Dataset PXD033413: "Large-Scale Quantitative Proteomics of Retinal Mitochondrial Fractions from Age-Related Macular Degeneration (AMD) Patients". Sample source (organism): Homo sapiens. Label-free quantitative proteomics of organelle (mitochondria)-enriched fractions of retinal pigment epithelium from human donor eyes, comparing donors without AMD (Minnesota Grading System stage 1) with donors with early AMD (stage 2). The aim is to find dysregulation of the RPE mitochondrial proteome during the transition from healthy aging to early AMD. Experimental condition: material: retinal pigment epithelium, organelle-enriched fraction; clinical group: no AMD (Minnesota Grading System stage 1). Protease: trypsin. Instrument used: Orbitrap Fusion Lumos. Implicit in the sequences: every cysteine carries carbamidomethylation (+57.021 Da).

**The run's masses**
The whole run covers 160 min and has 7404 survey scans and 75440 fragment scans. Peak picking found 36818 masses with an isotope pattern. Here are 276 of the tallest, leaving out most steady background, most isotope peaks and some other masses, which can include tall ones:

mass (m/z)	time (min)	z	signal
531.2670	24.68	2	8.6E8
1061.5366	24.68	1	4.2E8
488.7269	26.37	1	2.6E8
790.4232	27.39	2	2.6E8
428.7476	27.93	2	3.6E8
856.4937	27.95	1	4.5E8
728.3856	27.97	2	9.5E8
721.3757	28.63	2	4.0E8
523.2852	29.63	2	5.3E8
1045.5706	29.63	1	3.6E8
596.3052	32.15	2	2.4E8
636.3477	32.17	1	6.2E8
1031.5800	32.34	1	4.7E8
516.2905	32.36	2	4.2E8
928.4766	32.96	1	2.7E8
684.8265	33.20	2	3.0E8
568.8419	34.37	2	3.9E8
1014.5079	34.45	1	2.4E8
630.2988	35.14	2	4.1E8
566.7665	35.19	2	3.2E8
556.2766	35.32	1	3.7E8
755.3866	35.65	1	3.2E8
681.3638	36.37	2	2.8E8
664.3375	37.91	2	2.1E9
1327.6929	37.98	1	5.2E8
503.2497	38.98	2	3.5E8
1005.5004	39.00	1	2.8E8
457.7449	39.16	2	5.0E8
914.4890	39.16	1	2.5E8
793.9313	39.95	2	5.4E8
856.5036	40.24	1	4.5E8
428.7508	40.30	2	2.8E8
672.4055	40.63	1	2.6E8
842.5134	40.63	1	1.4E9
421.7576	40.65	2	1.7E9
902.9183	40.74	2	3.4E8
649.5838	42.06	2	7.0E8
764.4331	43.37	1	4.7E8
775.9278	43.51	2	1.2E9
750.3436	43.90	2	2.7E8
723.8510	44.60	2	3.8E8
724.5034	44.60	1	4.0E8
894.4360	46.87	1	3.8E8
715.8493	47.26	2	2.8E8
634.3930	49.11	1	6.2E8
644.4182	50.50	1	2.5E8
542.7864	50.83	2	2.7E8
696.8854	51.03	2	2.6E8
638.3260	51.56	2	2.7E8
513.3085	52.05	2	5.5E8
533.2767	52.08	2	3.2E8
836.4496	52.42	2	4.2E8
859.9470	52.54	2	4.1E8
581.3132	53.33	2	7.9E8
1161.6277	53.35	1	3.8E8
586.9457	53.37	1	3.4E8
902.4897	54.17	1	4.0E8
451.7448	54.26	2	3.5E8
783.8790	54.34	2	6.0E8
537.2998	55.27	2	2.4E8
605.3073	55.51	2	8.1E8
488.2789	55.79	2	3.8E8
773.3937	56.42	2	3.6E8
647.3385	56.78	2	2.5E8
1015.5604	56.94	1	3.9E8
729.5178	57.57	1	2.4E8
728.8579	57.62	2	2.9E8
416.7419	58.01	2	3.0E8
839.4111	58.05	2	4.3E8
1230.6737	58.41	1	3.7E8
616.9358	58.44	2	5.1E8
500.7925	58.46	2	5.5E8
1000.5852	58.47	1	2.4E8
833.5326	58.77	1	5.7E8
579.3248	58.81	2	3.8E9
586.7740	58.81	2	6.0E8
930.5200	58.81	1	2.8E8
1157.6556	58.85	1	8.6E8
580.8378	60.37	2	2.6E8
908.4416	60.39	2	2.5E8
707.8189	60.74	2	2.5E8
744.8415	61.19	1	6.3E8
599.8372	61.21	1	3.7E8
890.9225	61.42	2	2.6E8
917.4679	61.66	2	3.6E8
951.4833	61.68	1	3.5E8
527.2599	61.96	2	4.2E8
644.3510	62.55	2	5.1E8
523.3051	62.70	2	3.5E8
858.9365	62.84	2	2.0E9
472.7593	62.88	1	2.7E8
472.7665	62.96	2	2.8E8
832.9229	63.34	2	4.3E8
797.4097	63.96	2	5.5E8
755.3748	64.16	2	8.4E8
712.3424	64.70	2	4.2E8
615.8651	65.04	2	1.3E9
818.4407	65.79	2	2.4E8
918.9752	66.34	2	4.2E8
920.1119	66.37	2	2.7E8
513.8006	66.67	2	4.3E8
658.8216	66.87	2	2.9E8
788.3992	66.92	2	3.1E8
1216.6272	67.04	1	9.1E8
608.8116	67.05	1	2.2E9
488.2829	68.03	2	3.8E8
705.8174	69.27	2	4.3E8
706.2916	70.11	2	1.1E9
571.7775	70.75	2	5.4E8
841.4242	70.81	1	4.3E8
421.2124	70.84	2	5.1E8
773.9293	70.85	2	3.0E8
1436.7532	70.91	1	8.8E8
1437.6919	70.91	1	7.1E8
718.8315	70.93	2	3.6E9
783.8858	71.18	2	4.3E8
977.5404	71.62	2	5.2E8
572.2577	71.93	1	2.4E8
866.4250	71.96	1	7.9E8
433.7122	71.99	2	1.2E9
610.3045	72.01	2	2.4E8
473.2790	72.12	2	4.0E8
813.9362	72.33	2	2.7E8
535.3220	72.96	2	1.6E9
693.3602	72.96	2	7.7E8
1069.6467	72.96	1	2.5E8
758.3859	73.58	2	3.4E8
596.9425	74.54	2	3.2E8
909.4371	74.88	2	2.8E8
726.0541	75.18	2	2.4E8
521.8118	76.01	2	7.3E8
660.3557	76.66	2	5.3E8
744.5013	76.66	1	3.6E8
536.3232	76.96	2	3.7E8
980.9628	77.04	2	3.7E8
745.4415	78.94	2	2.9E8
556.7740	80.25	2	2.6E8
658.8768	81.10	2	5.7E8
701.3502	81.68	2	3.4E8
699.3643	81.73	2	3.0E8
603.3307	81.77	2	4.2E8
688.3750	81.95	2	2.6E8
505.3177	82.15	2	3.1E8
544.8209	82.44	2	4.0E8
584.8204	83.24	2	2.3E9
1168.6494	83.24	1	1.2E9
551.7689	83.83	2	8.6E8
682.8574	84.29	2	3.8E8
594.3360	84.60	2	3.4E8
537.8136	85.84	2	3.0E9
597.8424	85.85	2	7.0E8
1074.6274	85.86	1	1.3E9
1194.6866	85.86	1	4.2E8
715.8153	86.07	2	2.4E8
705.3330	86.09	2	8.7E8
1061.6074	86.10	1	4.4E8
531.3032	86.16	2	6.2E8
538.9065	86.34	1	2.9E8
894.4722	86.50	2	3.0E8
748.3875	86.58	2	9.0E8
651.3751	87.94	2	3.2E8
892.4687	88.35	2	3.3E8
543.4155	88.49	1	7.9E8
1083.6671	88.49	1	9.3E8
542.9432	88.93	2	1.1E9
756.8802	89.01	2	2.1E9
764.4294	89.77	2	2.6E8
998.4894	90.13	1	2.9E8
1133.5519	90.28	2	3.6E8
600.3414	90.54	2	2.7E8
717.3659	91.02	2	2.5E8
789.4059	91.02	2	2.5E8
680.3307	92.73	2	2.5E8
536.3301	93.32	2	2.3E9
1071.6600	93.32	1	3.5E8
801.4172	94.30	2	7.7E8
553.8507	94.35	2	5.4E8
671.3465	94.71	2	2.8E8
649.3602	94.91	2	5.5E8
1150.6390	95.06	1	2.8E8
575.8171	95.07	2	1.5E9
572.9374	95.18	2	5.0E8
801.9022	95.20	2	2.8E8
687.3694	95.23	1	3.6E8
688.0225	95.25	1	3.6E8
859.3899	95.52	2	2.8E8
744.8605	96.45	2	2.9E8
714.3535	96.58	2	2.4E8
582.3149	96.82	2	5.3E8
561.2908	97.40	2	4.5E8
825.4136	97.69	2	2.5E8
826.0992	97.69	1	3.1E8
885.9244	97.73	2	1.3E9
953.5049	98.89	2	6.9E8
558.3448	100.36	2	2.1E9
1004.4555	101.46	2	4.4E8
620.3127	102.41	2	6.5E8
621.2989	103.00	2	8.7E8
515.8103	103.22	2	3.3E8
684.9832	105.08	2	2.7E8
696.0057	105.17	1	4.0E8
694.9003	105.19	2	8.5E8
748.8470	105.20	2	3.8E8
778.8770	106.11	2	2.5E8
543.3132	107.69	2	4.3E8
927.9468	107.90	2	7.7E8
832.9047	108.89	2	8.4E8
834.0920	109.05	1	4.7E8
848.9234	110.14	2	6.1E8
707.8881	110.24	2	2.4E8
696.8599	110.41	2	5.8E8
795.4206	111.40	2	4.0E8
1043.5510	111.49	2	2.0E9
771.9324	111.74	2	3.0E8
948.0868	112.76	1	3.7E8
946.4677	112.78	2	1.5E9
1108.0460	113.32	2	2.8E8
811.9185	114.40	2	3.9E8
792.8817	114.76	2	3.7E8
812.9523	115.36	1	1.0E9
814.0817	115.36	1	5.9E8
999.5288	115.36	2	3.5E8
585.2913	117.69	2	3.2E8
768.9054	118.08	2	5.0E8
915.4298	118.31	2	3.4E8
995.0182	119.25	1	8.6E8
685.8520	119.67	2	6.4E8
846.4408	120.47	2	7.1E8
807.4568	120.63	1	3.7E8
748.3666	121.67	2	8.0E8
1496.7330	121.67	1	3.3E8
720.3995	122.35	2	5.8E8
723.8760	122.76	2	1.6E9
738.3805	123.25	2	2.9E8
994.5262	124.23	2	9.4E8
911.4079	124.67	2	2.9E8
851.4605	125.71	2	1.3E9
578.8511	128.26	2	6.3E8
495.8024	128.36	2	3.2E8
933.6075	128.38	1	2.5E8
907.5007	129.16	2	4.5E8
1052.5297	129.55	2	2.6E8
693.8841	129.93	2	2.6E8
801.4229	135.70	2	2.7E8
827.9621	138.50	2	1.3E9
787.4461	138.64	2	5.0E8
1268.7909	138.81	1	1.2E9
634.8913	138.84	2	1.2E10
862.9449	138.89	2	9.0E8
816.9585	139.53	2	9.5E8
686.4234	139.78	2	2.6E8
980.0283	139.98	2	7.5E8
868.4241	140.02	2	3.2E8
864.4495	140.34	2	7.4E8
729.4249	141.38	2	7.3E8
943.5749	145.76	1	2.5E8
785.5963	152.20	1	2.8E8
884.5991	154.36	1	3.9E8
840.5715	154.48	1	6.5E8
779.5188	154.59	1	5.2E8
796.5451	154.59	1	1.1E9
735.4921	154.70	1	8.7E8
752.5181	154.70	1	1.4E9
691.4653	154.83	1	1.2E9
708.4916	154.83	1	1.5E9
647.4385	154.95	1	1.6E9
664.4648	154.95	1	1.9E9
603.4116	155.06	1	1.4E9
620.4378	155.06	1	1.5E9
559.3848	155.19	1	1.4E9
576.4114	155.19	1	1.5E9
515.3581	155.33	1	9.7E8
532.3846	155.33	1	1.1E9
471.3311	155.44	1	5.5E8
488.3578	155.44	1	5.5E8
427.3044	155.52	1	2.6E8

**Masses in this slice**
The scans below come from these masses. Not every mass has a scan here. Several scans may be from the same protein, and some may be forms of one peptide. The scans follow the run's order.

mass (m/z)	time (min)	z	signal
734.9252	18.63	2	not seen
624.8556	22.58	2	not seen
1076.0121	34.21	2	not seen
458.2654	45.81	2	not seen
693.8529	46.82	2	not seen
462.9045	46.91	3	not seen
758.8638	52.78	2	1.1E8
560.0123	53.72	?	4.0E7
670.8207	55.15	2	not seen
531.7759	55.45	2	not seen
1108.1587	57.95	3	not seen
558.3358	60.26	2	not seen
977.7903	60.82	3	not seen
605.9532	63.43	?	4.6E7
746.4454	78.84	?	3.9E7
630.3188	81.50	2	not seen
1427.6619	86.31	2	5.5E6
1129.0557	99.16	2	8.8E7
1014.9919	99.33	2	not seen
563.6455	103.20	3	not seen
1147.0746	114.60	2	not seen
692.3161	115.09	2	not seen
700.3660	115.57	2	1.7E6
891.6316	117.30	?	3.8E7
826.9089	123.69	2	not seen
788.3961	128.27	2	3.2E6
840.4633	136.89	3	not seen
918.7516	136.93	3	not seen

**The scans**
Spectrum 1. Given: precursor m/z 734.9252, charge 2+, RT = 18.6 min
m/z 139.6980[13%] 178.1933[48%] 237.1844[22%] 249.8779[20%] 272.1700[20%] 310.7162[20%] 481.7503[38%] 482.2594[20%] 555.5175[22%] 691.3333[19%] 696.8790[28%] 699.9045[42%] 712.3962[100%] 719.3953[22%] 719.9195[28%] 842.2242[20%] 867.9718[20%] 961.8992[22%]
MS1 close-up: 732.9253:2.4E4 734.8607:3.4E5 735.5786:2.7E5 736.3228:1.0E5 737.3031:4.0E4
Call: not identified

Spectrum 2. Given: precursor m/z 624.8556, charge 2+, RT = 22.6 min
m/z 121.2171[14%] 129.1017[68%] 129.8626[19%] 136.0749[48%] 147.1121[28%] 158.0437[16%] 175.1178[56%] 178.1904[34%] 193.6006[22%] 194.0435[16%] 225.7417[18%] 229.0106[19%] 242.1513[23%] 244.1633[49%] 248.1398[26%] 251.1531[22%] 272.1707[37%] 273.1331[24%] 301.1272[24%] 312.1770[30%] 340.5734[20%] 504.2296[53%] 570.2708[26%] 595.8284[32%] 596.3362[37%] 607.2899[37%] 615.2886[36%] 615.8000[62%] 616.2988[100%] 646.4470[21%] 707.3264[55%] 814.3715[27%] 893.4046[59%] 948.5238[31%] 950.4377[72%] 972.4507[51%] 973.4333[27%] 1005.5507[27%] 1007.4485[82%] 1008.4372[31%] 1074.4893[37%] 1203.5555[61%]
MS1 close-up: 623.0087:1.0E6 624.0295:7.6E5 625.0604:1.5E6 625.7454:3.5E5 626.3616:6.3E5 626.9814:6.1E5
Call: KATPGAHTGAIPK (strong, 90%)
From: Armadillo repeat-containing X-linked protein 2 (ARMCX2, Q7L311)
Fragment matches: y1-H2O = 129.1017; y2 = 244.1633; y10 = 948.5238; y1 = 147.1121; b11 = 1005.5507

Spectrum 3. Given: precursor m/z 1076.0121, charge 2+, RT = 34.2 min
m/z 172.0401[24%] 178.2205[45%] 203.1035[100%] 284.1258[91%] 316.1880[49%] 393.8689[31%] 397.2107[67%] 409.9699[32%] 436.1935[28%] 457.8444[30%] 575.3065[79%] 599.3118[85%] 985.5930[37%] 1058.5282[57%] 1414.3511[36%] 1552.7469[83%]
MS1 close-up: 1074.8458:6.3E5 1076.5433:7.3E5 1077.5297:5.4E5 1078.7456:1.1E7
Call: unassigned

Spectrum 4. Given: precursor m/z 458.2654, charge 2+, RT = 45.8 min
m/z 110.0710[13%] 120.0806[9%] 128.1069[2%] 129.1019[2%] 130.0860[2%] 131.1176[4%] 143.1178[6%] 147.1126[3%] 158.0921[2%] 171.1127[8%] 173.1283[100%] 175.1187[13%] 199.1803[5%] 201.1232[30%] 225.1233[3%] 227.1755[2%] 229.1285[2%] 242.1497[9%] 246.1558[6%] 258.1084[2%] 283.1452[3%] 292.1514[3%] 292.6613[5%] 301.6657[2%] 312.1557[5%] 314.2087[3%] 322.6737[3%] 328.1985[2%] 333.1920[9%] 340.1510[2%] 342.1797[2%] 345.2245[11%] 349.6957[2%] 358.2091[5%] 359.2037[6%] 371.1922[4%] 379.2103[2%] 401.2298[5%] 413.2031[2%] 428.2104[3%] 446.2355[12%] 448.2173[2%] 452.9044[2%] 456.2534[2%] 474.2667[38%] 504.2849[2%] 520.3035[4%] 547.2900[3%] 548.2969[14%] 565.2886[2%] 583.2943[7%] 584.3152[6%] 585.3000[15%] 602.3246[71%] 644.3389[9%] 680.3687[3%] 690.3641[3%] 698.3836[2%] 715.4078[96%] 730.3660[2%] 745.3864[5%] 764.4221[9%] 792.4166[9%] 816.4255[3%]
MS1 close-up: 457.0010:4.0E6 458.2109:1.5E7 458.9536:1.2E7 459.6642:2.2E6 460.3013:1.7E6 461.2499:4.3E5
Call: SIIQEVAR (very strong, 99%)
From: Protein disulfide-isomerase TMX3 (TMX3, Q96JJ7)
Fragment matches: a2 = 173.1283; y6 = 715.4078; y5 = 602.3246; y4 = 474.2667; b2 = 201.1232; y5-NH3 = 585.3000; y1 = 175.1187; y3 = 345.2245; internal-IQ = 242.1497; internal-VA = 171.1127; internal-VA-CO = 143.1178; y2 = 246.1558; y5-H2O = 584.3152; y6 2+ = 358.2091; internal-II-CO = 199.1803; y5-H2O 2+ = 292.6613; internal-IQE = 371.1922; internal-QEVA = 428.2104; b3 = 314.2087; y6-NH3 = 698.3836; internal-QE = 258.1084; y2-NH3 = 229.1285; y4-H2O = 456.2534; y1-NH3 = 158.0921; y3-NH3 = 328.1985; internal-II = 227.1755; y5 2+ = 301.6657; y6-NH3 2+ = 349.6957

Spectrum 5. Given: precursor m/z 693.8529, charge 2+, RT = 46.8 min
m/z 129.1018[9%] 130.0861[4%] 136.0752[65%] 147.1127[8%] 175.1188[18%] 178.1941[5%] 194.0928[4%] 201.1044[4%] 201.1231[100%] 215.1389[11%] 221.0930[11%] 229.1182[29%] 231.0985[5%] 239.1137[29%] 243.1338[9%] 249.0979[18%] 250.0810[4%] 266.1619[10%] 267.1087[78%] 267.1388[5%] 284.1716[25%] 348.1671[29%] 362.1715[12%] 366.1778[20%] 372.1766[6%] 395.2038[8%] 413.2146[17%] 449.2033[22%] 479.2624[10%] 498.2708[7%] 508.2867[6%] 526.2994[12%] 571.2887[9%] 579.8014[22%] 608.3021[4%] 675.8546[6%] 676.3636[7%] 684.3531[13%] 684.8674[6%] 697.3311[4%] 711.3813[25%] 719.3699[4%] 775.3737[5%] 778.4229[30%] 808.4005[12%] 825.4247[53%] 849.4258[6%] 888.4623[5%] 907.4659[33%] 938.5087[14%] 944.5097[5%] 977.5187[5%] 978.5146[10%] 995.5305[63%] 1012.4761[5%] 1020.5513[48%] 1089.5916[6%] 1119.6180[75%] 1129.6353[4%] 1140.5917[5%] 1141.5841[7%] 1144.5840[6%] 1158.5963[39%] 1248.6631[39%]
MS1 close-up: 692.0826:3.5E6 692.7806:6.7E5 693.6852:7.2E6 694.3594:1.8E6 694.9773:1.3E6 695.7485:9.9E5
Call: DIYGLNGQIEHK (very strong, 99%)
From: Lipid droplet-associated hydrolase (LDAH, Q9H6V9)
Fragment matches: a2 = 201.1231; Y immonium = 136.0752; y9 = 995.5305; y7 = 825.4247; y10 = 1158.5963; b2 = 229.1182; y6 = 711.3813; y2 = 284.1716; y10 2+ = 579.8014; b4 = 449.2033; y3 = 413.2146; y8 = 938.5087; y7-NH3 = 808.4005; y4 = 526.2994; internal-YG = 221.0930; internal-IE-CO = 215.1389; y2-H2O = 266.1619; y9-NH3 = 978.5146; y1-H2O = 129.1018; y10-NH3 2+ = 571.2887; internal-IE = 243.1338; y1 = 147.1127; y3-H2O = 395.2038; y9 2+ = 498.2708; y4-H2O = 508.2867; y10-H2O = 1140.5917; y9-H2O = 977.5187; y1-NH3 = 130.0861
Probable co-eluting peptide: HEVLEGNVGYLR, 2+, precursor 693.36. Ions: y1 = 175.1188; b2 = 267.1087; b3 = 366.1778; b4 = 479.2624; b5 = 608.3021; y7 = 778.4229; y8 = 907.4659; y9 = 1020.5513; y10 = 1119.6180; y11 = 1248.6631

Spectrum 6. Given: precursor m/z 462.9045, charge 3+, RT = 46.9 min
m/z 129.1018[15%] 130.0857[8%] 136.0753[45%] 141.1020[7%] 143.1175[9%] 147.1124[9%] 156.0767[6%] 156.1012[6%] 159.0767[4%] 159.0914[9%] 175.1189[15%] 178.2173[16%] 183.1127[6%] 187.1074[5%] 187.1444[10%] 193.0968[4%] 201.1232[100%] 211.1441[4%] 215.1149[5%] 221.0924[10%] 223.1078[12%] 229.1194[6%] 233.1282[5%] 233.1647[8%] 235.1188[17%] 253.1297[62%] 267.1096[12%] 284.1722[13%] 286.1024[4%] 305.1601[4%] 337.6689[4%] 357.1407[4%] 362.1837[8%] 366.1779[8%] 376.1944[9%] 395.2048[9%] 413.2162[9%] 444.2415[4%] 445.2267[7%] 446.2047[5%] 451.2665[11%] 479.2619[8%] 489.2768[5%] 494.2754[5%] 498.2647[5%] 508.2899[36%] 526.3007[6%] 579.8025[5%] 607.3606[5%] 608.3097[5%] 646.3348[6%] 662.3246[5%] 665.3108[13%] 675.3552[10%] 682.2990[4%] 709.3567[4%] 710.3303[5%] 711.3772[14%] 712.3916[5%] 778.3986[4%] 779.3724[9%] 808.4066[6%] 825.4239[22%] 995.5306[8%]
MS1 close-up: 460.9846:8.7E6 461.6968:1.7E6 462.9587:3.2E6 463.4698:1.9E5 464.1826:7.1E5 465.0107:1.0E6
The same neutral mass as scan 5, in a different charge state and at about the same time. Shared peaks include scan 5's y2, y3, y4, y6, y7, y9, y9 2+ and y10 2+.
Call: DIYGLNGQIEHK (very strong, 99%)
From: Lipid droplet-associated hydrolase (LDAH, Q9H6V9)
Fragment matches: a2 = 201.1232; Y immonium = 136.0753; y4-H2O = 508.2899; y7 = 825.4239; y1-H2O = 129.1018; y6 = 711.3772; y2 = 284.1722; internal-YG = 221.0924; y3-H2O = 395.2048; y3 = 413.2162; y1 = 147.1124; y9 = 995.5306; y1-NH3 = 130.0857; b2 = 229.1194; y7-NH3 = 808.4066; y4 = 526.3007; y9 2+ = 498.2647; y10 2+ = 579.8025; internal-YG-CO = 193.0968
Probable co-eluting peptide: HEVLEGNVGYLR, 3+, precursor 462.58. Ions: y1 = 175.1189; b2 = 267.1096; b3 = 366.1779; y3 = 451.2665; b4 = 479.2619; y5 = 607.3606; b5 = 608.3097; b7 = 779.3724

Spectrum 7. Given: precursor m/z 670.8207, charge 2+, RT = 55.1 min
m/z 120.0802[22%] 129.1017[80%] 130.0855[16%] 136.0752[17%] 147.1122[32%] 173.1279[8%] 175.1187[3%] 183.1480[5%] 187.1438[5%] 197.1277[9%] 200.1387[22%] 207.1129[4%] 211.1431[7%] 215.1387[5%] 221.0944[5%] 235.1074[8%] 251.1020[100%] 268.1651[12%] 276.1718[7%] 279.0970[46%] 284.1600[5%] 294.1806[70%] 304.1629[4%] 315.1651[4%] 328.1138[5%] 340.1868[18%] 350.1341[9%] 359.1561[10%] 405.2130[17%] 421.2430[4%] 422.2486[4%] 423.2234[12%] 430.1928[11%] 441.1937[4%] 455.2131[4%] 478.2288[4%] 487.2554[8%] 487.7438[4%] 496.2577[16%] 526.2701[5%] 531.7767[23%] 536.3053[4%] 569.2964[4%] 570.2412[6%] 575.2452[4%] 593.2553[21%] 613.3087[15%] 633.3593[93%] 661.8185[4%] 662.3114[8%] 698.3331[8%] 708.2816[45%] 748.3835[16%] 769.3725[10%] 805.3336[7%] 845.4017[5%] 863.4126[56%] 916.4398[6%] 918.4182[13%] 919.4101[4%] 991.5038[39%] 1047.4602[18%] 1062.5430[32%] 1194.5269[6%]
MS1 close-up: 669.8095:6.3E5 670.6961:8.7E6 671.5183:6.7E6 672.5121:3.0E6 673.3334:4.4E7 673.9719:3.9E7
Call: DYAKDDPLEFK (very strong, 99%)
From: Integrin alpha-V (ITGAV, P06756)
Fragment matches: a2 = 251.1020; y5 = 633.3593; y1-H2O = 129.1017; y2 = 294.1806; y7 = 863.4126; b2 = 279.0970; b6 = 708.2816; y8 = 991.5038; y1 = 147.1122; y9 = 1062.5430; y9 2+ = 531.7767; F immonium = 120.0802; internal-AK = 200.1387; b5 = 593.2553; b9 = 1047.4602; internal-PLE = 340.1868; y3-H2O = 405.2130; Y immonium = 136.0752; y1-NH3 = 130.0855; y8 2+ = 496.2577; y6 = 748.3835; y10 2+ = 613.3087; b8 = 918.4182; y3 = 423.2234; internal-AKDD = 430.1928; internal-KDD = 359.1561; b3 = 350.1341; internal-YA = 235.1074; p-NH3 2+ = 662.3114; y8-H2O 2+ = 487.2554; b7 = 805.3336; y2-H2O = 276.1718; internal-PL = 211.1431; b10 = 1194.5269; y7-H2O = 845.4017; internal-PL-CO = 183.1480; internal-DDP = 328.1138; b4 = 478.2288; p-H2O 2+ = 661.8185; internal-DPLE = 455.2131; internal-YA-CO = 207.1129; y4 = 536.3053; internal-AKD = 315.1651; y8-NH3 2+ = 487.7438; internal-DDPL = 441.1937; b5-H2O = 575.2452

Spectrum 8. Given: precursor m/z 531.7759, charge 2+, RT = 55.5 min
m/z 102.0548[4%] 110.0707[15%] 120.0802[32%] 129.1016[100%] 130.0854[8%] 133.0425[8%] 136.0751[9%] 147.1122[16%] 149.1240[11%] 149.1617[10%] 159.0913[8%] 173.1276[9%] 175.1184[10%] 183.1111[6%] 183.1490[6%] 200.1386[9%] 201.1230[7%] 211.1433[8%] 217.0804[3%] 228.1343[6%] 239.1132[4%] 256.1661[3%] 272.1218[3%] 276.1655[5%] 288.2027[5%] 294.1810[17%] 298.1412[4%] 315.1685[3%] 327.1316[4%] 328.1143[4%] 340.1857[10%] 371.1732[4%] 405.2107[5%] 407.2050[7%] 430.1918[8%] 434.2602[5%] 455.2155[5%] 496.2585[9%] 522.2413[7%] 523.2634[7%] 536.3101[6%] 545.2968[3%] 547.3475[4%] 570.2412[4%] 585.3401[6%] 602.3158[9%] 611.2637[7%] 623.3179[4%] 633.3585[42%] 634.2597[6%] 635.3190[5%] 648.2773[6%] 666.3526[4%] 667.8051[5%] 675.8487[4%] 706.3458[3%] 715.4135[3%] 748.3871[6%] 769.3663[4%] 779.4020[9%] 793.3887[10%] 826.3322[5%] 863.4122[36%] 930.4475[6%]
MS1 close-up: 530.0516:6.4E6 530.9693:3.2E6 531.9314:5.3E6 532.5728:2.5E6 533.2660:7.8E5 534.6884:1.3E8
Compared with scan 7, this peptide measures about 278.09 Da lighter. Shared peaks include scan 7's y1, y2, y4, y5, y6, y7 and y8 2+. Moved by the same mass: that scan's b4 to 200.1386 (b2 here), b5 to 315.1685 (b3 here), b6 to 430.1918 (b4 here), b9 to 769.3663 (b7 here).
Call: AKDDPLEFK (very strong, 99%)
From: Integrin alpha-V (ITGAV, P06756)
Fragment matches: y1-H2O = 129.1016; y5 = 633.3585; y7 = 863.4122; F immonium = 120.0802; y2 = 294.1810; y1 = 147.1122; internal-PLE = 340.1857; y8 2+ = 496.2585; b2 = 200.1386; y1-NH3 = 130.0854; b4 = 430.1918; p-NH3 2+ = 523.2634; y6 = 748.3871; y4 = 536.3101; b2-NH3 = 183.1111; y3-H2O = 405.2107; internal-DPLE = 455.2155; b7 = 769.3663; b3-NH3 = 298.1412; E immonium = 102.0548; internal-DDP = 328.1143; b3 = 315.1685

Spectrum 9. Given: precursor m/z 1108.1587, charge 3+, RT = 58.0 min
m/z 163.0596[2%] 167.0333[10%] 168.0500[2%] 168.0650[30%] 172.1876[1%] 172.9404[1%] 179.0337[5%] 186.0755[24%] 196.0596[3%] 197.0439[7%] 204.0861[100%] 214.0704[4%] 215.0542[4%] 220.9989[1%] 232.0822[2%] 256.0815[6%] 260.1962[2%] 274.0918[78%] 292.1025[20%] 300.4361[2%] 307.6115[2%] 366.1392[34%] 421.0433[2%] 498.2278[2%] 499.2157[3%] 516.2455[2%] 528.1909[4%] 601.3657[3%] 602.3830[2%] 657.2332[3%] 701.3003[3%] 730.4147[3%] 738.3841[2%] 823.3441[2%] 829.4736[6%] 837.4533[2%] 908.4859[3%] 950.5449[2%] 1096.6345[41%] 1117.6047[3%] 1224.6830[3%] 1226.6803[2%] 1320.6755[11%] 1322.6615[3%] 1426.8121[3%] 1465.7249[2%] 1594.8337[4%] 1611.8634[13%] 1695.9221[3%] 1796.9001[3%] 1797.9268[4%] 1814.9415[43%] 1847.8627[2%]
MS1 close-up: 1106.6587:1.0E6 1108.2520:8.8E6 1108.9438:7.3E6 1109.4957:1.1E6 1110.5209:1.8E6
Call: AN(+1710.60)TTQPGIVEGGQVLK (strong, 90%)
From: Integrin alpha-V (ITGAV, P06756)
Fragment matches: oxonium HexNAc = 204.0861; oxonium NeuAc-H2O = 274.0918; Y1 = 1814.9415; y11 = 1096.6345; oxonium HexHexNAc = 366.1392; oxonium HexNAc-2H2O = 168.0650; oxonium HexNAc-H2O = 186.0755; oxonium NeuAc = 292.1025; Y0 = 1611.8634; y8 = 829.4736; oxonium Hex2HexNAc = 528.1909; y14 = 1426.8121; y7 = 730.4147; y12 = 1224.6830; y6 = 601.3657; oxonium HexHexNAcNeuAc = 657.2332; b5-NH3 = 499.2157; b5-H2O = 498.2278; b5 = 516.2455; y2 = 260.1962

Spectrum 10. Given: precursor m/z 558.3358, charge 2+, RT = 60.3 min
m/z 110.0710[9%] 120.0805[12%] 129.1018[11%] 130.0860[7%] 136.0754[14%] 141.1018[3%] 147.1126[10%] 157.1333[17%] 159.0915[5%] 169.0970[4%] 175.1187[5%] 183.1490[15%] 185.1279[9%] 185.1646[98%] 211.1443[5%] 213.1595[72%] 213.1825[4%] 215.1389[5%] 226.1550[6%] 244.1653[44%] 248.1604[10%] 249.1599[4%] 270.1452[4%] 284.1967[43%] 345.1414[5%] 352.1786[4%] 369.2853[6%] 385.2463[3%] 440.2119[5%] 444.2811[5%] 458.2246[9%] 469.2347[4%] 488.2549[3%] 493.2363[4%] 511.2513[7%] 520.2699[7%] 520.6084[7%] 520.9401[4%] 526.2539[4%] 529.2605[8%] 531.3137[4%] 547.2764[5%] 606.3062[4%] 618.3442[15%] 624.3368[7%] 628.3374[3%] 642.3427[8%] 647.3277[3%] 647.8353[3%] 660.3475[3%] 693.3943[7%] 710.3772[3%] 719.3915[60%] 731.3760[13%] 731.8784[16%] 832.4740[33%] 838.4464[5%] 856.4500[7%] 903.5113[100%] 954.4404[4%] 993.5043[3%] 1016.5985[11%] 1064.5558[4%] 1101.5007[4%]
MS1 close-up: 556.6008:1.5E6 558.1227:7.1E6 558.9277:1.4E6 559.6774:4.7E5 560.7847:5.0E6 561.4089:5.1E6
Call: VLAITSSSIPK (very strong, 99%)
From: CMP-N-acetylneuraminate-beta-galactosamide-alpha-2,3-sialyltransferase 4 (ST3GAL4, Q11206)
Fragment matches: y9 = 903.5113; a2 = 185.1646; b2 = 213.1595; y7 = 719.3915; y2 = 244.1653; b3 = 284.1967; y8 = 832.4740; internal-LA-CO = 157.1333; y6 = 618.3442; internal-IP-CO = 183.1490; y10 = 1016.5985; y1-H2O = 129.1018; y1 = 147.1126; internal-LA = 185.1279; y1-NH3 = 130.0860; y2-H2O = 226.1550; internal-IP = 211.1443; internal-IT = 215.1389; y4 = 444.2811; y5 = 531.3137

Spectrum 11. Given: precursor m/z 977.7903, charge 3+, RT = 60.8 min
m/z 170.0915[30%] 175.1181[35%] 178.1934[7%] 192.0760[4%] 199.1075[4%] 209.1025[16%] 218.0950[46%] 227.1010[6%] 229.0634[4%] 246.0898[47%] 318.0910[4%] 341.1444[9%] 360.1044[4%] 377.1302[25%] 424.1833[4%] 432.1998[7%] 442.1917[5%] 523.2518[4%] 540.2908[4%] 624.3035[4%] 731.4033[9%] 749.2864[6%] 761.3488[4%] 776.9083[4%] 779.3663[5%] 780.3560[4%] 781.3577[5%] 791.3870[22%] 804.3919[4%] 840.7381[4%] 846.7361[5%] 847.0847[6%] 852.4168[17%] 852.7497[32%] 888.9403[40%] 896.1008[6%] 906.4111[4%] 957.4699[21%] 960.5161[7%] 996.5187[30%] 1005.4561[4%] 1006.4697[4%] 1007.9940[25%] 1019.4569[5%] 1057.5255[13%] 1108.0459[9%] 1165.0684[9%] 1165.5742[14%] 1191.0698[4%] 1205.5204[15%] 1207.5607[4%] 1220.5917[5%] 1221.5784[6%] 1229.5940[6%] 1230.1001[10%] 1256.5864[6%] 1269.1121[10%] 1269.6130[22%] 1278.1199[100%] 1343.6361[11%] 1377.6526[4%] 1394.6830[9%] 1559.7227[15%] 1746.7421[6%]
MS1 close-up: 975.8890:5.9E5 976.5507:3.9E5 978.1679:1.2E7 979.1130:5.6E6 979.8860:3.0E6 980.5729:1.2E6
Call: NMMPENTVTHPERPWDQGGITHLDR (very strong, 99%)
From: Protein O-linked-mannose beta-1,4-N-acetylglucosaminyltransferase 2 (POMGNT2, Q8NAT1)
Fragment matches: y22 2+ = 1278.1199; b2 = 246.0898; a2 = 218.0950; y15 2+ = 888.9403; y1 = 175.1181; y22 3+ isotope = 852.7497; y9 = 996.5187; b3 = 377.1302; y17 2+ = 1007.9940; y22-NH3 2+ = 1269.6130; y16 2+ = 957.4699; y22 3+ = 852.4168; y20 2+ isotope = 1165.5742; y18 2+ = 1057.5255; y23 2+ = 1343.6361; y22-H2O 2+ = 1269.1121; y21 2+ isotope = 1230.1001; y12 = 1394.6830; y19 2+ = 1108.0459; y20 2+ = 1165.0684; internal-PEN = 341.1444; internal-PE = 227.1010; y21 2+ = 1229.5940; y23 3+ = 896.1008; internal-PENT = 442.1917; y21-H2O 2+ = 1220.5917; internal-PERPWD = 781.3577; b2-NH3 = 229.0634; y4 = 540.2908; internal-PE-CO = 199.1075; b3-NH3 = 360.1044; y5-NH3 = 624.3035; y12-NH3 = 1377.6526

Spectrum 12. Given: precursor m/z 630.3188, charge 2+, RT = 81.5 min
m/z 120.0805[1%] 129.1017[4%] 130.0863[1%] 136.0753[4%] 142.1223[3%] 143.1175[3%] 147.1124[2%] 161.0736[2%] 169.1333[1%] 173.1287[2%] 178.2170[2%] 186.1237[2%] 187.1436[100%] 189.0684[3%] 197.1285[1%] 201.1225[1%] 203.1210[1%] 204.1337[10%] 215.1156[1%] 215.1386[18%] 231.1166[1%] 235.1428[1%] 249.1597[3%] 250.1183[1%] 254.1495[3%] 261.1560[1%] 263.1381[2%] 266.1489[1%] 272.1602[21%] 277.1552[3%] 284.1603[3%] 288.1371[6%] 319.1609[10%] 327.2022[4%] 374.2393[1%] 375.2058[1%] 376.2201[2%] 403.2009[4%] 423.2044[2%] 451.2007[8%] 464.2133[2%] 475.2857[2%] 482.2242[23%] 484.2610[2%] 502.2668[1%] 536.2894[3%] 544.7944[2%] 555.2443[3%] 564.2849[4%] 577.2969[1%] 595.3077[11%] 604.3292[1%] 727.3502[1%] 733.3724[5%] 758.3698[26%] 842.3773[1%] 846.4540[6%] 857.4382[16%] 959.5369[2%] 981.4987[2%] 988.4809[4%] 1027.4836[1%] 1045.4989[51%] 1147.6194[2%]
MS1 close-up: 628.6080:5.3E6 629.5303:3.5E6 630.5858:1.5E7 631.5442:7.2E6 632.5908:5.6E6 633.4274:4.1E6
Call: TLGMVYIYDGK (very strong, 99%)
From: Integrin alpha-V (ITGAV, P06756)
Fragment matches: a2 = 187.1436; y9 = 1045.4989; y6 = 758.3698; y4 = 482.2242; b3 = 272.1602; b2 = 215.1386; y7 = 857.4382; y5 = 595.3077; y3 = 319.1609; y2 = 204.1337; internal-GMVY = 451.2007; internal-GMV = 288.1371; y8 = 988.4809; Y immonium = 136.0753; y1-H2O = 129.1017; b4 = 403.2009; internal-YI = 277.1552; internal-YI-CO = 249.1597; internal-GM = 189.0684; internal-YIYD = 555.2443; b3-H2O = 254.1495; internal-VY = 263.1381; y1 = 147.1124; internal-GM-CO = 161.0736; internal-VYI = 376.2201; y4-H2O = 464.2133; b5-H2O = 484.2610; y2-H2O = 186.1237; y9-H2O = 1027.4836; a4 = 375.2058; internal-VY-CO = 235.1428; b2-H2O = 197.1285; internal-MV-CO = 203.1210; internal-MV = 231.1166; y1-NH3 = 130.0863; y5-H2O = 577.2969; b5 = 502.2668
Probable co-eluting peptide: LTSLLEETLNK, 2+, precursor 630.85. Ions: y2 = 261.1560; y3 = 374.2393; y4 = 475.2857; y5 = 604.3292; y6 = 733.3724; y7 = 846.4540; y8 = 959.5369; y10 = 1147.6194

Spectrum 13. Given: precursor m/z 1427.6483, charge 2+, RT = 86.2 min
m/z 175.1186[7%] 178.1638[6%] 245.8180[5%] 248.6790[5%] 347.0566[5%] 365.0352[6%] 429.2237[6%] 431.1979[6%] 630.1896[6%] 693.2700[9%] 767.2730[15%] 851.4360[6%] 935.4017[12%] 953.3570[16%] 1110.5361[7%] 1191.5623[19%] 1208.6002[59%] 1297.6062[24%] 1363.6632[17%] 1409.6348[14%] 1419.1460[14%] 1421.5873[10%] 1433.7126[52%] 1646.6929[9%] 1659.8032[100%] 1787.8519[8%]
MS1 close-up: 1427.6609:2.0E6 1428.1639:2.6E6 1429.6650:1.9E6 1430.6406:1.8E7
Call: MEPDMYWNKPEPQPPYTAASAQFR (strong, 90%)
From: Bestrophin-1 (BEST1, O76090)
Fragment matches: y15 = 1659.8032; y11 = 1208.6002; y13 = 1433.7126; y22 2+ = 1297.6062; y20 2+ = 1191.5623; b7 = 953.3570; b6 = 767.2730; p-NH3 2+ = 1419.1460; b11 = 1421.5873; b13 = 1646.6929; internal-PDMYW = 693.2700; y1 = 175.1186; y8 = 851.4360; internal-WNK = 429.2237

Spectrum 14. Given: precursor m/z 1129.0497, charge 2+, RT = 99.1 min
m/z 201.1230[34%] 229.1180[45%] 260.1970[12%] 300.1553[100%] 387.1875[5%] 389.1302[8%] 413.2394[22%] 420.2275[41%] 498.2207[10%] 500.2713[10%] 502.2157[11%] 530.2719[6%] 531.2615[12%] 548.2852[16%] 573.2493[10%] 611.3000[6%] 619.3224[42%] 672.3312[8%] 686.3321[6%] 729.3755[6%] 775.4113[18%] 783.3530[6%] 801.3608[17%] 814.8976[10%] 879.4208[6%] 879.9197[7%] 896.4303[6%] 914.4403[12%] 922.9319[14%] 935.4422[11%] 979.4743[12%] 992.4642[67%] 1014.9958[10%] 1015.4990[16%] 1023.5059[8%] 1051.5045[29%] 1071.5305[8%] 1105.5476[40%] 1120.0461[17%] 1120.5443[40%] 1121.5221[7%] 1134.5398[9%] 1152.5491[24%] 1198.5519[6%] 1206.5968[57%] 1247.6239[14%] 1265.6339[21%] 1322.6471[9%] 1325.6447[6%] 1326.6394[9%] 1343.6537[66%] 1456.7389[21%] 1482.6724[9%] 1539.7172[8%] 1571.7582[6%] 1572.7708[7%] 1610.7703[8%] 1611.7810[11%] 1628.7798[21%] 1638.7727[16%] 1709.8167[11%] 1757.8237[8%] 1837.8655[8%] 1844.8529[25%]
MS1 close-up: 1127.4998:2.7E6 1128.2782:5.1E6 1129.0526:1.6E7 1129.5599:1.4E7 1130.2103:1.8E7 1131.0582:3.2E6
Call: DLALSEGDIHTLGCGVAQCLK (very strong, 99%)
From: Integrin alpha-V (ITGAV, P06756)
Fragment matches: b3 = 300.1553; y9 = 992.4642; y12 = 1343.6537; y11 = 1206.5968; b2 = 229.1180; y5 = 619.3224; y3 = 420.2275; y10 = 1105.5476; p-NH3 2+ = 1120.5443; a2 = 201.1230; b10 = 1051.5045; y17 = 1844.8529; b11 = 1152.5491; b4 = 413.2394; b12 = 1265.6339; y15 = 1628.7798; y13 = 1456.7389; y7 = 775.4113; b8 = 801.3608; p-H2O 2+ = 1120.0461; y4 = 548.2852; y19 2+ isotope = 1015.4990; b16 = 1638.7727; b12-H2O = 1247.6239; y17 2+ = 922.9319; y18 2+ = 979.4743; y2 = 260.1970; b9 = 914.4403; y4-NH3 = 531.2615; y8 = 935.4422; b17 = 1709.8167; y15-H2O isotope = 1611.7810; y15 2+ = 814.8976; y19 2+ = 1014.9958; b5 = 500.2713; y12-NH3 = 1326.6394; b11-H2O = 1134.5398; b14 = 1482.6724; b13 = 1322.6471; internal-SEGD = 389.1302; y16 = 1757.8237; y15-H2O = 1610.7703; b18 = 1837.8655; y20 2+ = 1071.5305; b15 = 1539.7172; a10 = 1023.5059; y12 2+ = 672.3312; y16 2+ isotope = 879.9197; y14 isotope = 1572.7708; y12-H2O = 1325.6447; y14 = 1571.7582; b6-H2O = 611.3000; b7 = 686.3321; y16 2+ = 879.4208; y4-H2O = 530.2719; b8-H2O = 783.3530; b9-H2O = 896.4303; internal-LSEG = 387.1875

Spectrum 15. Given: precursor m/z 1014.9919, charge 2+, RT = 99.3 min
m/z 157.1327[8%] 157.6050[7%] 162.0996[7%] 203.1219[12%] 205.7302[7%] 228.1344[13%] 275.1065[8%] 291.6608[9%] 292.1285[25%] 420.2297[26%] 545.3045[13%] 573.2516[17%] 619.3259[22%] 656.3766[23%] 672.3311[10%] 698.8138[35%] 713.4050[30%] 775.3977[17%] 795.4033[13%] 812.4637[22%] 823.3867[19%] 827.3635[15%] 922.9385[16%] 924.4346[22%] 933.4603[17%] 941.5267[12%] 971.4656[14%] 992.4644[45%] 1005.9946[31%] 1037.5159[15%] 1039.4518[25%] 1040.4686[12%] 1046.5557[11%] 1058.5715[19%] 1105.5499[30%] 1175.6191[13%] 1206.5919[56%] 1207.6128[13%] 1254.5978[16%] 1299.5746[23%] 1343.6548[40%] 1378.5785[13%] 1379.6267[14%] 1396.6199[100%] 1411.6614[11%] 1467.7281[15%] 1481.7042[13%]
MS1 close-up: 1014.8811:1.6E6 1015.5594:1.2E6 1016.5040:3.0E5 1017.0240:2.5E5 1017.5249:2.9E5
Against scan 14, the neutral mass is about 228.12 Da lighter. Shared peaks include scan 14's y5, y7, y9, y10, y11, y12, y12 2+ and y17 2+. Shifted by that mass: scan 14's b8 to 573.2516 (b6 here), b10 to 823.3867 (b8 here), b11 to 924.4346 (b9 here), b12 to 1037.5159 (b10 here), b17 to 1481.7042 (b15 here).
Call: ALSEGDIHTLGCGVAQCLK (very strong, 99%)
From: Integrin alpha-V (ITGAV, P06756)
Fragment matches: y11 = 1206.5919; y9 = 992.4644; y12 = 1343.6548; p-H2O 2+ = 1005.9946; y10 = 1105.5499; y3 = 420.2297; y5 = 619.3259; b9 = 924.4346; b8 = 823.3867; b6 = 573.2516; y7 = 775.3977; b12 = 1254.5978; y17 2+ = 922.9385; b10 = 1037.5159; b15 = 1481.7042; a8 = 795.4033; internal-GVA = 228.1344; y12 2+ = 672.3311; a2 = 157.1327

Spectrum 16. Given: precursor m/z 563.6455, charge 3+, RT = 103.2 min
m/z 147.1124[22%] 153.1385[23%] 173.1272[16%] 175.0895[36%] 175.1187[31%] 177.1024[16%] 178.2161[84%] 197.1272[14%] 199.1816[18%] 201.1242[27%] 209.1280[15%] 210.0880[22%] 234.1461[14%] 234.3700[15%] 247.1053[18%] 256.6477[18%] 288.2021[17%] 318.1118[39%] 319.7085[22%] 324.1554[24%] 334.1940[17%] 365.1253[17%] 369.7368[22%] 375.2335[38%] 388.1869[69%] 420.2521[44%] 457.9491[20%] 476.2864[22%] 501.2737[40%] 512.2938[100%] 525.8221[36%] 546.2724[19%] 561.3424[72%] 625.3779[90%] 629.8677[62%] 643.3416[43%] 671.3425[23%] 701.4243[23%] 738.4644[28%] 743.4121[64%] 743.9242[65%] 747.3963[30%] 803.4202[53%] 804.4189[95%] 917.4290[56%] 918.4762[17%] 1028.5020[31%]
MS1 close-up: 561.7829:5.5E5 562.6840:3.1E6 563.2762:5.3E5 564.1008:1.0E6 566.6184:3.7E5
Call: AMDLHAVLAELPRPR (very strong, 99%)
From: Nuclear receptor-binding protein 2 (NRBP2, Q9NSY0)
Fragment matches: y10 2+ = 561.3424; y13 2+ = 743.9242; y11 2+ = 629.8677; b3 = 318.1118; y9 2+ = 525.8221; a2 = 175.0895; y1 = 175.1187; y5 2+ = 319.7085; y8 2+ = 476.2864

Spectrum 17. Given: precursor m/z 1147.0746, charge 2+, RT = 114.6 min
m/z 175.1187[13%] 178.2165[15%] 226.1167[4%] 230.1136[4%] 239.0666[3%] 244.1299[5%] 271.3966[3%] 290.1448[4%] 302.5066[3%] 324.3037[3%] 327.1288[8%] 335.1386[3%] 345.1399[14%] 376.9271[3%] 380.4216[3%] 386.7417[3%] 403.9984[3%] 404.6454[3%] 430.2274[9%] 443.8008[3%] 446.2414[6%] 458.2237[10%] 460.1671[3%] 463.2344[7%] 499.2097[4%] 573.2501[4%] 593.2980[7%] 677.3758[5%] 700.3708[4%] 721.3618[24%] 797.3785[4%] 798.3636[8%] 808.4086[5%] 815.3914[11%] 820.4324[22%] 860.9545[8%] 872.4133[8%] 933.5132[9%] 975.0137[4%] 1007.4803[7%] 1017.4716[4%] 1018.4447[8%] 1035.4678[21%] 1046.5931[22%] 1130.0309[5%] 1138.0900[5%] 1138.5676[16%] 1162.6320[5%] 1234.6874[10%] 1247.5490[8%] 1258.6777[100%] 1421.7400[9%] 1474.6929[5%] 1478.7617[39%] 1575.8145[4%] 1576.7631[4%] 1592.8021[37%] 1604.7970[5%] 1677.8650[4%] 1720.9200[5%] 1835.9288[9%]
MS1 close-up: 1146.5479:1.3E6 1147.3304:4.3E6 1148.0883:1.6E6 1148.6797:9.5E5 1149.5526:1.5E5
Call: GATDIDKNGYPDLIVGAFGVDR (very strong, 99%)
From: Integrin alpha-V (ITGAV, P06756)
Fragment matches: y12 = 1258.6777; y14 = 1478.7617; y15 = 1592.8021; y7 = 721.3618; y10 = 1046.5931; y8 = 820.4324; b10 = 1035.4678; p-NH3 2+ = 1138.5676; b4 = 345.1399; y1 = 175.1187; b8 = 815.3914; b5 = 458.2237; y9 = 933.5132; a5 = 430.2274; y13 = 1421.7400; y17 = 1835.9288; y16 2+ = 860.9545; b12 = 1247.5490; b8-NH3 = 798.3636; b10-NH3 = 1018.4447; b9 = 872.4133; b4-H2O = 327.1288; a10 = 1007.4803; y5 = 593.2980; internal-DK = 244.1299; b10-H2O = 1017.4716; y18 2+ = 975.0137; y2 = 290.1448; b3 = 230.1136; b6 = 573.2501; b8-H2O = 797.3785

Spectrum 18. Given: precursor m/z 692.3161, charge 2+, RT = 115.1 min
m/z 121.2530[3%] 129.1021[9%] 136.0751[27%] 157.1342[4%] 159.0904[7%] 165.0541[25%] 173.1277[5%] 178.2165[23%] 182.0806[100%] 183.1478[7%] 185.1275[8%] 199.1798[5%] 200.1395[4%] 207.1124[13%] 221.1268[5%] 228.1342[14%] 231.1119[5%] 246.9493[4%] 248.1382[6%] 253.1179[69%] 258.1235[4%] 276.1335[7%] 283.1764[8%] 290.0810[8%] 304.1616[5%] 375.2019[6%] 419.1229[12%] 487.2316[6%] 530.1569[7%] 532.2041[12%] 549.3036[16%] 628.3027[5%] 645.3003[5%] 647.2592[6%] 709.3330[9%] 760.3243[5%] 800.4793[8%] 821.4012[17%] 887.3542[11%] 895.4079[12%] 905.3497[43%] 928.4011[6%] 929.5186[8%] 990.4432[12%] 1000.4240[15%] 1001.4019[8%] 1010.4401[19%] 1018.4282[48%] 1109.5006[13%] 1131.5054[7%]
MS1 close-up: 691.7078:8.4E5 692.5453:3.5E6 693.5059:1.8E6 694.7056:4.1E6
Call: GGLMQCEELIAY (very strong, 99%)
From: Integrin alpha-V (ITGAV, P06756)
Fragment matches: y1 = 182.0806; y2 = 253.1179; b9 = 1018.4282; b8 = 905.3497; Y immonium = 136.0751; b9-H2O = 1000.4240; b3 = 228.1342; internal-CEEL = 532.2041; internal-CEE = 419.1229; internal-IA = 185.1275; internal-CE = 290.0810; b9-NH3 = 1001.4019; b10 = 1131.5054; b6 = 647.2592; b5 = 487.2316; a3 = 200.1395; internal-IA-CO = 157.1342

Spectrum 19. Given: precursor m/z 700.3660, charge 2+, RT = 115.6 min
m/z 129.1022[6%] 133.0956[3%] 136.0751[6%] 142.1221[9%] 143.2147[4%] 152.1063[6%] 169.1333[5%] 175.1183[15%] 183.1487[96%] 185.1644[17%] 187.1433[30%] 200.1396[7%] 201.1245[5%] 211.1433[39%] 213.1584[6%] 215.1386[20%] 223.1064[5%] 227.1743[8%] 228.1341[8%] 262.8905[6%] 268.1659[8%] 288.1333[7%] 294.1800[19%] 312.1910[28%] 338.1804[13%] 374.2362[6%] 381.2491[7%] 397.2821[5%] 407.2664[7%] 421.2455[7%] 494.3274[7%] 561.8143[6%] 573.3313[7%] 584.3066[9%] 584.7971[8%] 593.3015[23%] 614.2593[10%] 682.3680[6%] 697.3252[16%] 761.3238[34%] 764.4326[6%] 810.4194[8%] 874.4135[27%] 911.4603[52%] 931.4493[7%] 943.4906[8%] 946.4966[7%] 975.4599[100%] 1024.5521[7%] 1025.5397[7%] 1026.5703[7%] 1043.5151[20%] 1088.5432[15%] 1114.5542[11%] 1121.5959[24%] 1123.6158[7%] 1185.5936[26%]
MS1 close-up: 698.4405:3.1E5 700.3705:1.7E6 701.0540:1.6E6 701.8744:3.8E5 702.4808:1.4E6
Call: LTPITIFM(+15.99)EYR (very strong, 99%)
From: Integrin alpha-V (ITGAV, P06756)
Fragment matches: y7 = 975.4599; internal-PI-CO = 183.1487; y7-CH4SO = 911.4603; internal-PI = 211.1433; y5 = 761.3238; a2 = 187.1433; b3 = 312.1910; y6 = 874.4135; y9 = 1185.5936; y9-CH4SO = 1121.5959; y9 2+ = 593.3015; b2 = 215.1386; b3-H2O = 294.1800; y5-CH4SO = 697.3252; y1 = 175.1183; y8 = 1088.5432; y2 = 338.1804; y4 = 614.2593; b4-H2O = 407.2664; Y immonium = 136.0751

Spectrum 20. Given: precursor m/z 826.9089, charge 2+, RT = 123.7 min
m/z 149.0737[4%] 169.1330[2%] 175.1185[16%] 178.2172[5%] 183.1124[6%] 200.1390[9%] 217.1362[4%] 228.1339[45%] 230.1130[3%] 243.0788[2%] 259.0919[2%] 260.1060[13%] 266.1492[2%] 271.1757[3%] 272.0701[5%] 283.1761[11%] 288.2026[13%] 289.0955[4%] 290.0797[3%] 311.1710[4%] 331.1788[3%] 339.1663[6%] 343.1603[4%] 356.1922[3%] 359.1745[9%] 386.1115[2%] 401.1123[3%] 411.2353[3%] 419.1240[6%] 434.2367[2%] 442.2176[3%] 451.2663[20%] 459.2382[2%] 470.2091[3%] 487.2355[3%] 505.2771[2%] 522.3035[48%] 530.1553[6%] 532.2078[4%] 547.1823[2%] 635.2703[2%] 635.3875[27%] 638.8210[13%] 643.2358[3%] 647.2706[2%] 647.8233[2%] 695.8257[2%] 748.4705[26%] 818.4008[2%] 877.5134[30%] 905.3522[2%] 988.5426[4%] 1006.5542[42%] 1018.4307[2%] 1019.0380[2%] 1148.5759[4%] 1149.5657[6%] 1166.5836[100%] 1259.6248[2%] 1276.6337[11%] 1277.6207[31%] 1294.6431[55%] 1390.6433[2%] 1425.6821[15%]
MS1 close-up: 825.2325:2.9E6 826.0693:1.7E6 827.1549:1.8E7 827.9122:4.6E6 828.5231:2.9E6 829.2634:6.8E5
Relative to scan 18, this peptide measures about 269.19 Da heavier. The peaks in common include scan 18's b3, b5, b8 and b9. Moved by the same mass: scan 18's y1 to 451.2663 (y3 here), y2 to 522.3035 (y4 here).
Call: GGLMQCEELIAYLR (very strong, 99%)
From: Integrin alpha-V (ITGAV, P06756)
Fragment matches: y9 = 1166.5836; y10 = 1294.6431; y4 = 522.3035; b3 = 228.1339; y8 = 1006.5542; y10-NH3 = 1277.6207; y7 = 877.5134; y5 = 635.3875; y6 = 748.4705; y3 = 451.2663; y1 = 175.1185; y11 = 1425.6821; y2 = 288.2026; internal-MQ = 260.1060; y10-H2O 2+ = 638.8210; y10-H2O = 1276.6337; a3 = 200.1390; b4 = 359.1745; y9-NH3 = 1149.5657; internal-CEE = 419.1240; internal-CE-H2O = 272.0701; y9-H2O = 1148.5759; internal-CEEL = 532.2078; y8-H2O = 988.5426; internal-QC = 289.0955; y2-NH3 = 271.1757; internal-CEE-H2O = 401.1123; b5-NH3 = 470.2091; internal-CE = 290.0797; b5 = 487.2355; a4 = 331.1788; y10 2+ = 647.8233; b8 = 905.3522; b9 = 1018.4307; internal-EE = 259.0919; a5 = 459.2382; y4-NH3 = 505.2771; internal-QCEE = 547.1823; p-NH3 2+ = 818.4008; y3-NH3 = 434.2367

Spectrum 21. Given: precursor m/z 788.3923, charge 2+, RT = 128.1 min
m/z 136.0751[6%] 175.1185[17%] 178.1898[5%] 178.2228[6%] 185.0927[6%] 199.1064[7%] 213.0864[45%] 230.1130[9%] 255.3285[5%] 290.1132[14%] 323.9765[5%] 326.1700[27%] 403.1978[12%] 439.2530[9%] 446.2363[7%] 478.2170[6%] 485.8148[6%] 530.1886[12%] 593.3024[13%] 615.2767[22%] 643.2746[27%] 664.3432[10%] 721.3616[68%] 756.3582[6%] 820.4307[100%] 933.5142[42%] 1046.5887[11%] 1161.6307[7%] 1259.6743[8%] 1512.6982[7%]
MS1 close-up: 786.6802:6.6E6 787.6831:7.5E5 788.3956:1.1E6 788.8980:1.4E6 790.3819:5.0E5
Compared with scan 17, this peptide measures about 717.36 Da lighter. The peaks in common include that scan's y1, y5, y7, y8, y9 and y10. Moved by the same mass: scan 17's b12 to 530.1886 (b5 here).
Call: N(-17.03)GYPDLIVGAFGVDR (moderate, 70%)
From: Integrin alpha-V (ITGAV, P06756), if the peptide is right
Fragment matches: y8 = 820.4307; y7 = 721.3616; internal-PD = 213.0864; y9 = 933.5142; internal-PDL = 326.1700; b6 = 643.2746; a6 = 615.2767; y1 = 175.1185; a3 = 290.1132; y5 = 593.3024; b5 = 530.1886; y10 = 1046.5887; y6 = 664.3432; internal-PDLI = 439.2530; y4 = 446.2363; y11 = 1161.6307; Y immonium = 136.0751; b7 = 756.3582; internal-PD-CO = 185.0927

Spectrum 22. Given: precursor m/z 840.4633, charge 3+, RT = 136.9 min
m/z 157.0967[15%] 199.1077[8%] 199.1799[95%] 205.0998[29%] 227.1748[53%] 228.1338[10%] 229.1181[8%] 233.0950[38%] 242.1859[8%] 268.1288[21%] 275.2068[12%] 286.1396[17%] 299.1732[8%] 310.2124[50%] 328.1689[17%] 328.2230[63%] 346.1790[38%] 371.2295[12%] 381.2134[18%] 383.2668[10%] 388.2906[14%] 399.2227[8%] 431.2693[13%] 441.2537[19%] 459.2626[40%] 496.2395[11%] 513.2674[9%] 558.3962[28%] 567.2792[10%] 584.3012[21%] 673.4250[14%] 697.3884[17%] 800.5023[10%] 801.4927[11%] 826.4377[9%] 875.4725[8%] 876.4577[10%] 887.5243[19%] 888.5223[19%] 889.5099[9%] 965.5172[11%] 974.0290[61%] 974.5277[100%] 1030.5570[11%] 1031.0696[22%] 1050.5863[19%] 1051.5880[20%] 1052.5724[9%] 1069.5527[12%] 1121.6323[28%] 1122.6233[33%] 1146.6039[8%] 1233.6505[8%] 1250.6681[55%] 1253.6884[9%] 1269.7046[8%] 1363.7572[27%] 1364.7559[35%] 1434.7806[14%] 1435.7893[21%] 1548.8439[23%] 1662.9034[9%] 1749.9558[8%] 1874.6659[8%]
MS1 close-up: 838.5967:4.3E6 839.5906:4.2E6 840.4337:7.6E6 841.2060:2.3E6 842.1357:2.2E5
Call: IITMLPTSIN(+0.98)AIEAYSGANGILKK (moderate, 70%) / IITMLPTSINAIEAYSGAN(+0.98)GILKK (very weak, 5%)
The fragments leave the site open.
From: 3-hydroxyisobutyrate dehydrogenase, mitochondrial (HIBADH, P31937), if the peptide is right
Fragment matches for the first candidate: y19 2+ = 974.5277; a2 = 199.1799; b3 = 328.2230; y12 = 1250.6681; b2 = 227.1748; b3-H2O = 310.2124; b4 = 459.2626; internal-ITM = 346.1790; internal-TM = 233.0950; y13 isotope = 1364.7559; internal-TM-CO = 205.0998; y11 = 1121.6323; y5 = 558.3962; y13 = 1363.7572; y20 2+ = 1031.0696; internal-PTS-H2O = 268.1288; y14 isotope = 1435.7893; y10 isotope = 1051.5880; y9 isotope = 888.5223; b4-H2O = 441.2537; y9 = 887.5243; y10 = 1050.5863; internal-PTS = 286.1396; internal-ITM-H2O = 328.1689; y14 = 1434.7806; y3 = 388.2906; a4 = 431.2693; y2 = 275.2068; y19-H2O 2+ = 965.5172; y8 = 800.5023; y16 = 1662.9034; b12 = 1269.7046; y17 2+ = 875.4725; internal-PT = 199.1077; y17 = 1749.9558; y12-NH3 = 1233.6505; internal-IN(+0.98) = 229.1181; internal-LPTS = 399.2227; internal-LK = 242.1859

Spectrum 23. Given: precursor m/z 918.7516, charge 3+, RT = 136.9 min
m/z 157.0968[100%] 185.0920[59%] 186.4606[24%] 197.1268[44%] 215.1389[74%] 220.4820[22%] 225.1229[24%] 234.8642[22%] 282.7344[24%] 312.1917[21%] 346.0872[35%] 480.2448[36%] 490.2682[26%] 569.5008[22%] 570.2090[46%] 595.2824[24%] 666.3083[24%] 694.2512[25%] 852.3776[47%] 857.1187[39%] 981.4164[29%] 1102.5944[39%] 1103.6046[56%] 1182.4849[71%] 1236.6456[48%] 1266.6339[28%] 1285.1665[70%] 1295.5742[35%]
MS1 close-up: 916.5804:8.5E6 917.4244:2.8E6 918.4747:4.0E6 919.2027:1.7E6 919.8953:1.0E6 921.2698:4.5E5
Call: ELDDDVTESVKDLLSNEDAADDAFK (strong, 90%)
From: Sodium-dependent neutral amino acid transporter B(0)AT2 (SLC6A15, Q9H2J7)
Fragment matches: a2 = 215.1389; y11 = 1182.4849; y8 = 852.3776; b5-H2O = 570.2090; y4 = 480.2448; internal-DDD = 346.0872; y12 = 1295.5742; y9 = 981.4164; b2-H2O = 225.1229; y6 = 666.3083

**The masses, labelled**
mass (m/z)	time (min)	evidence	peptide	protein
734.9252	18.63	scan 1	not assigned	-
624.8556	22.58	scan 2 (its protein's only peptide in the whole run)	KATPGAHTGAIPK	ARMCX2 (rests on one peptide)
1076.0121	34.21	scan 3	not assigned	-
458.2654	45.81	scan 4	SIIQEVAR	TMX3
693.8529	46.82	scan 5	DIYGLNGQIEHK	LDAH
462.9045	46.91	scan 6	DIYGLNGQIEHK	LDAH
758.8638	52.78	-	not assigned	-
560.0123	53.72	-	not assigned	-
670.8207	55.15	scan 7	DYAKDDPLEFK	ITGAV
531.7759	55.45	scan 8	AKDDPLEFK	ITGAV
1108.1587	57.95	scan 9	AN(+1710.60)TTQPGIVEGGQVLK	ITGAV
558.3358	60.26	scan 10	VLAITSSSIPK	ST3GAL4
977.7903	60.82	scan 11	NMMPENTVTHPERPWDQGGITHLDR	POMGNT2
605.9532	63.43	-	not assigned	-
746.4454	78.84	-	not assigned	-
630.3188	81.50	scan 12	TLGMVYIYDGK	ITGAV
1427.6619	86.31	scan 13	MEPDMYWNKPEPQPPYTAASAQFR	BEST1
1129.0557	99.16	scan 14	DLALSEGDIHTLGCGVAQCLK	ITGAV
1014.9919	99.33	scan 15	ALSEGDIHTLGCGVAQCLK	ITGAV
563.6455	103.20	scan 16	AMDLHAVLAELPRPR	NRBP2
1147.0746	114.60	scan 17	GATDIDKNGYPDLIVGAFGVDR	ITGAV
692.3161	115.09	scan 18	GGLMQCEELIAY	ITGAV
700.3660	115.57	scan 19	LTPITIFM(+15.99)EYR	ITGAV
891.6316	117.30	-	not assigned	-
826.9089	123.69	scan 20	GGLMQCEELIAYLR	ITGAV
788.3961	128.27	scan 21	N(-17.03)GYPDLIVGAFGVDR (uncertain)	ITGAV, if the peptide is right
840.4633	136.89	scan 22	IITMLPTSIN(+0.98)AIEAYSGANGILKK (uncertain)	HIBADH, if the peptide is right
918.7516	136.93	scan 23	ELDDDVTESVKDLLSNEDAADDAFK	SLC6A15

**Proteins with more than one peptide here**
- Scans 7, 8, 9, 12, 14, 15, 17, 18, 19 and 20: 10 peptides of Integrin alpha-V (ITGAV, P06756). These scans cover residues 73-88, 109-119, 279-289, 440-461, 560-573, 582-592 and 891-911 of its 1048 residues. Scan 21 may belong here too.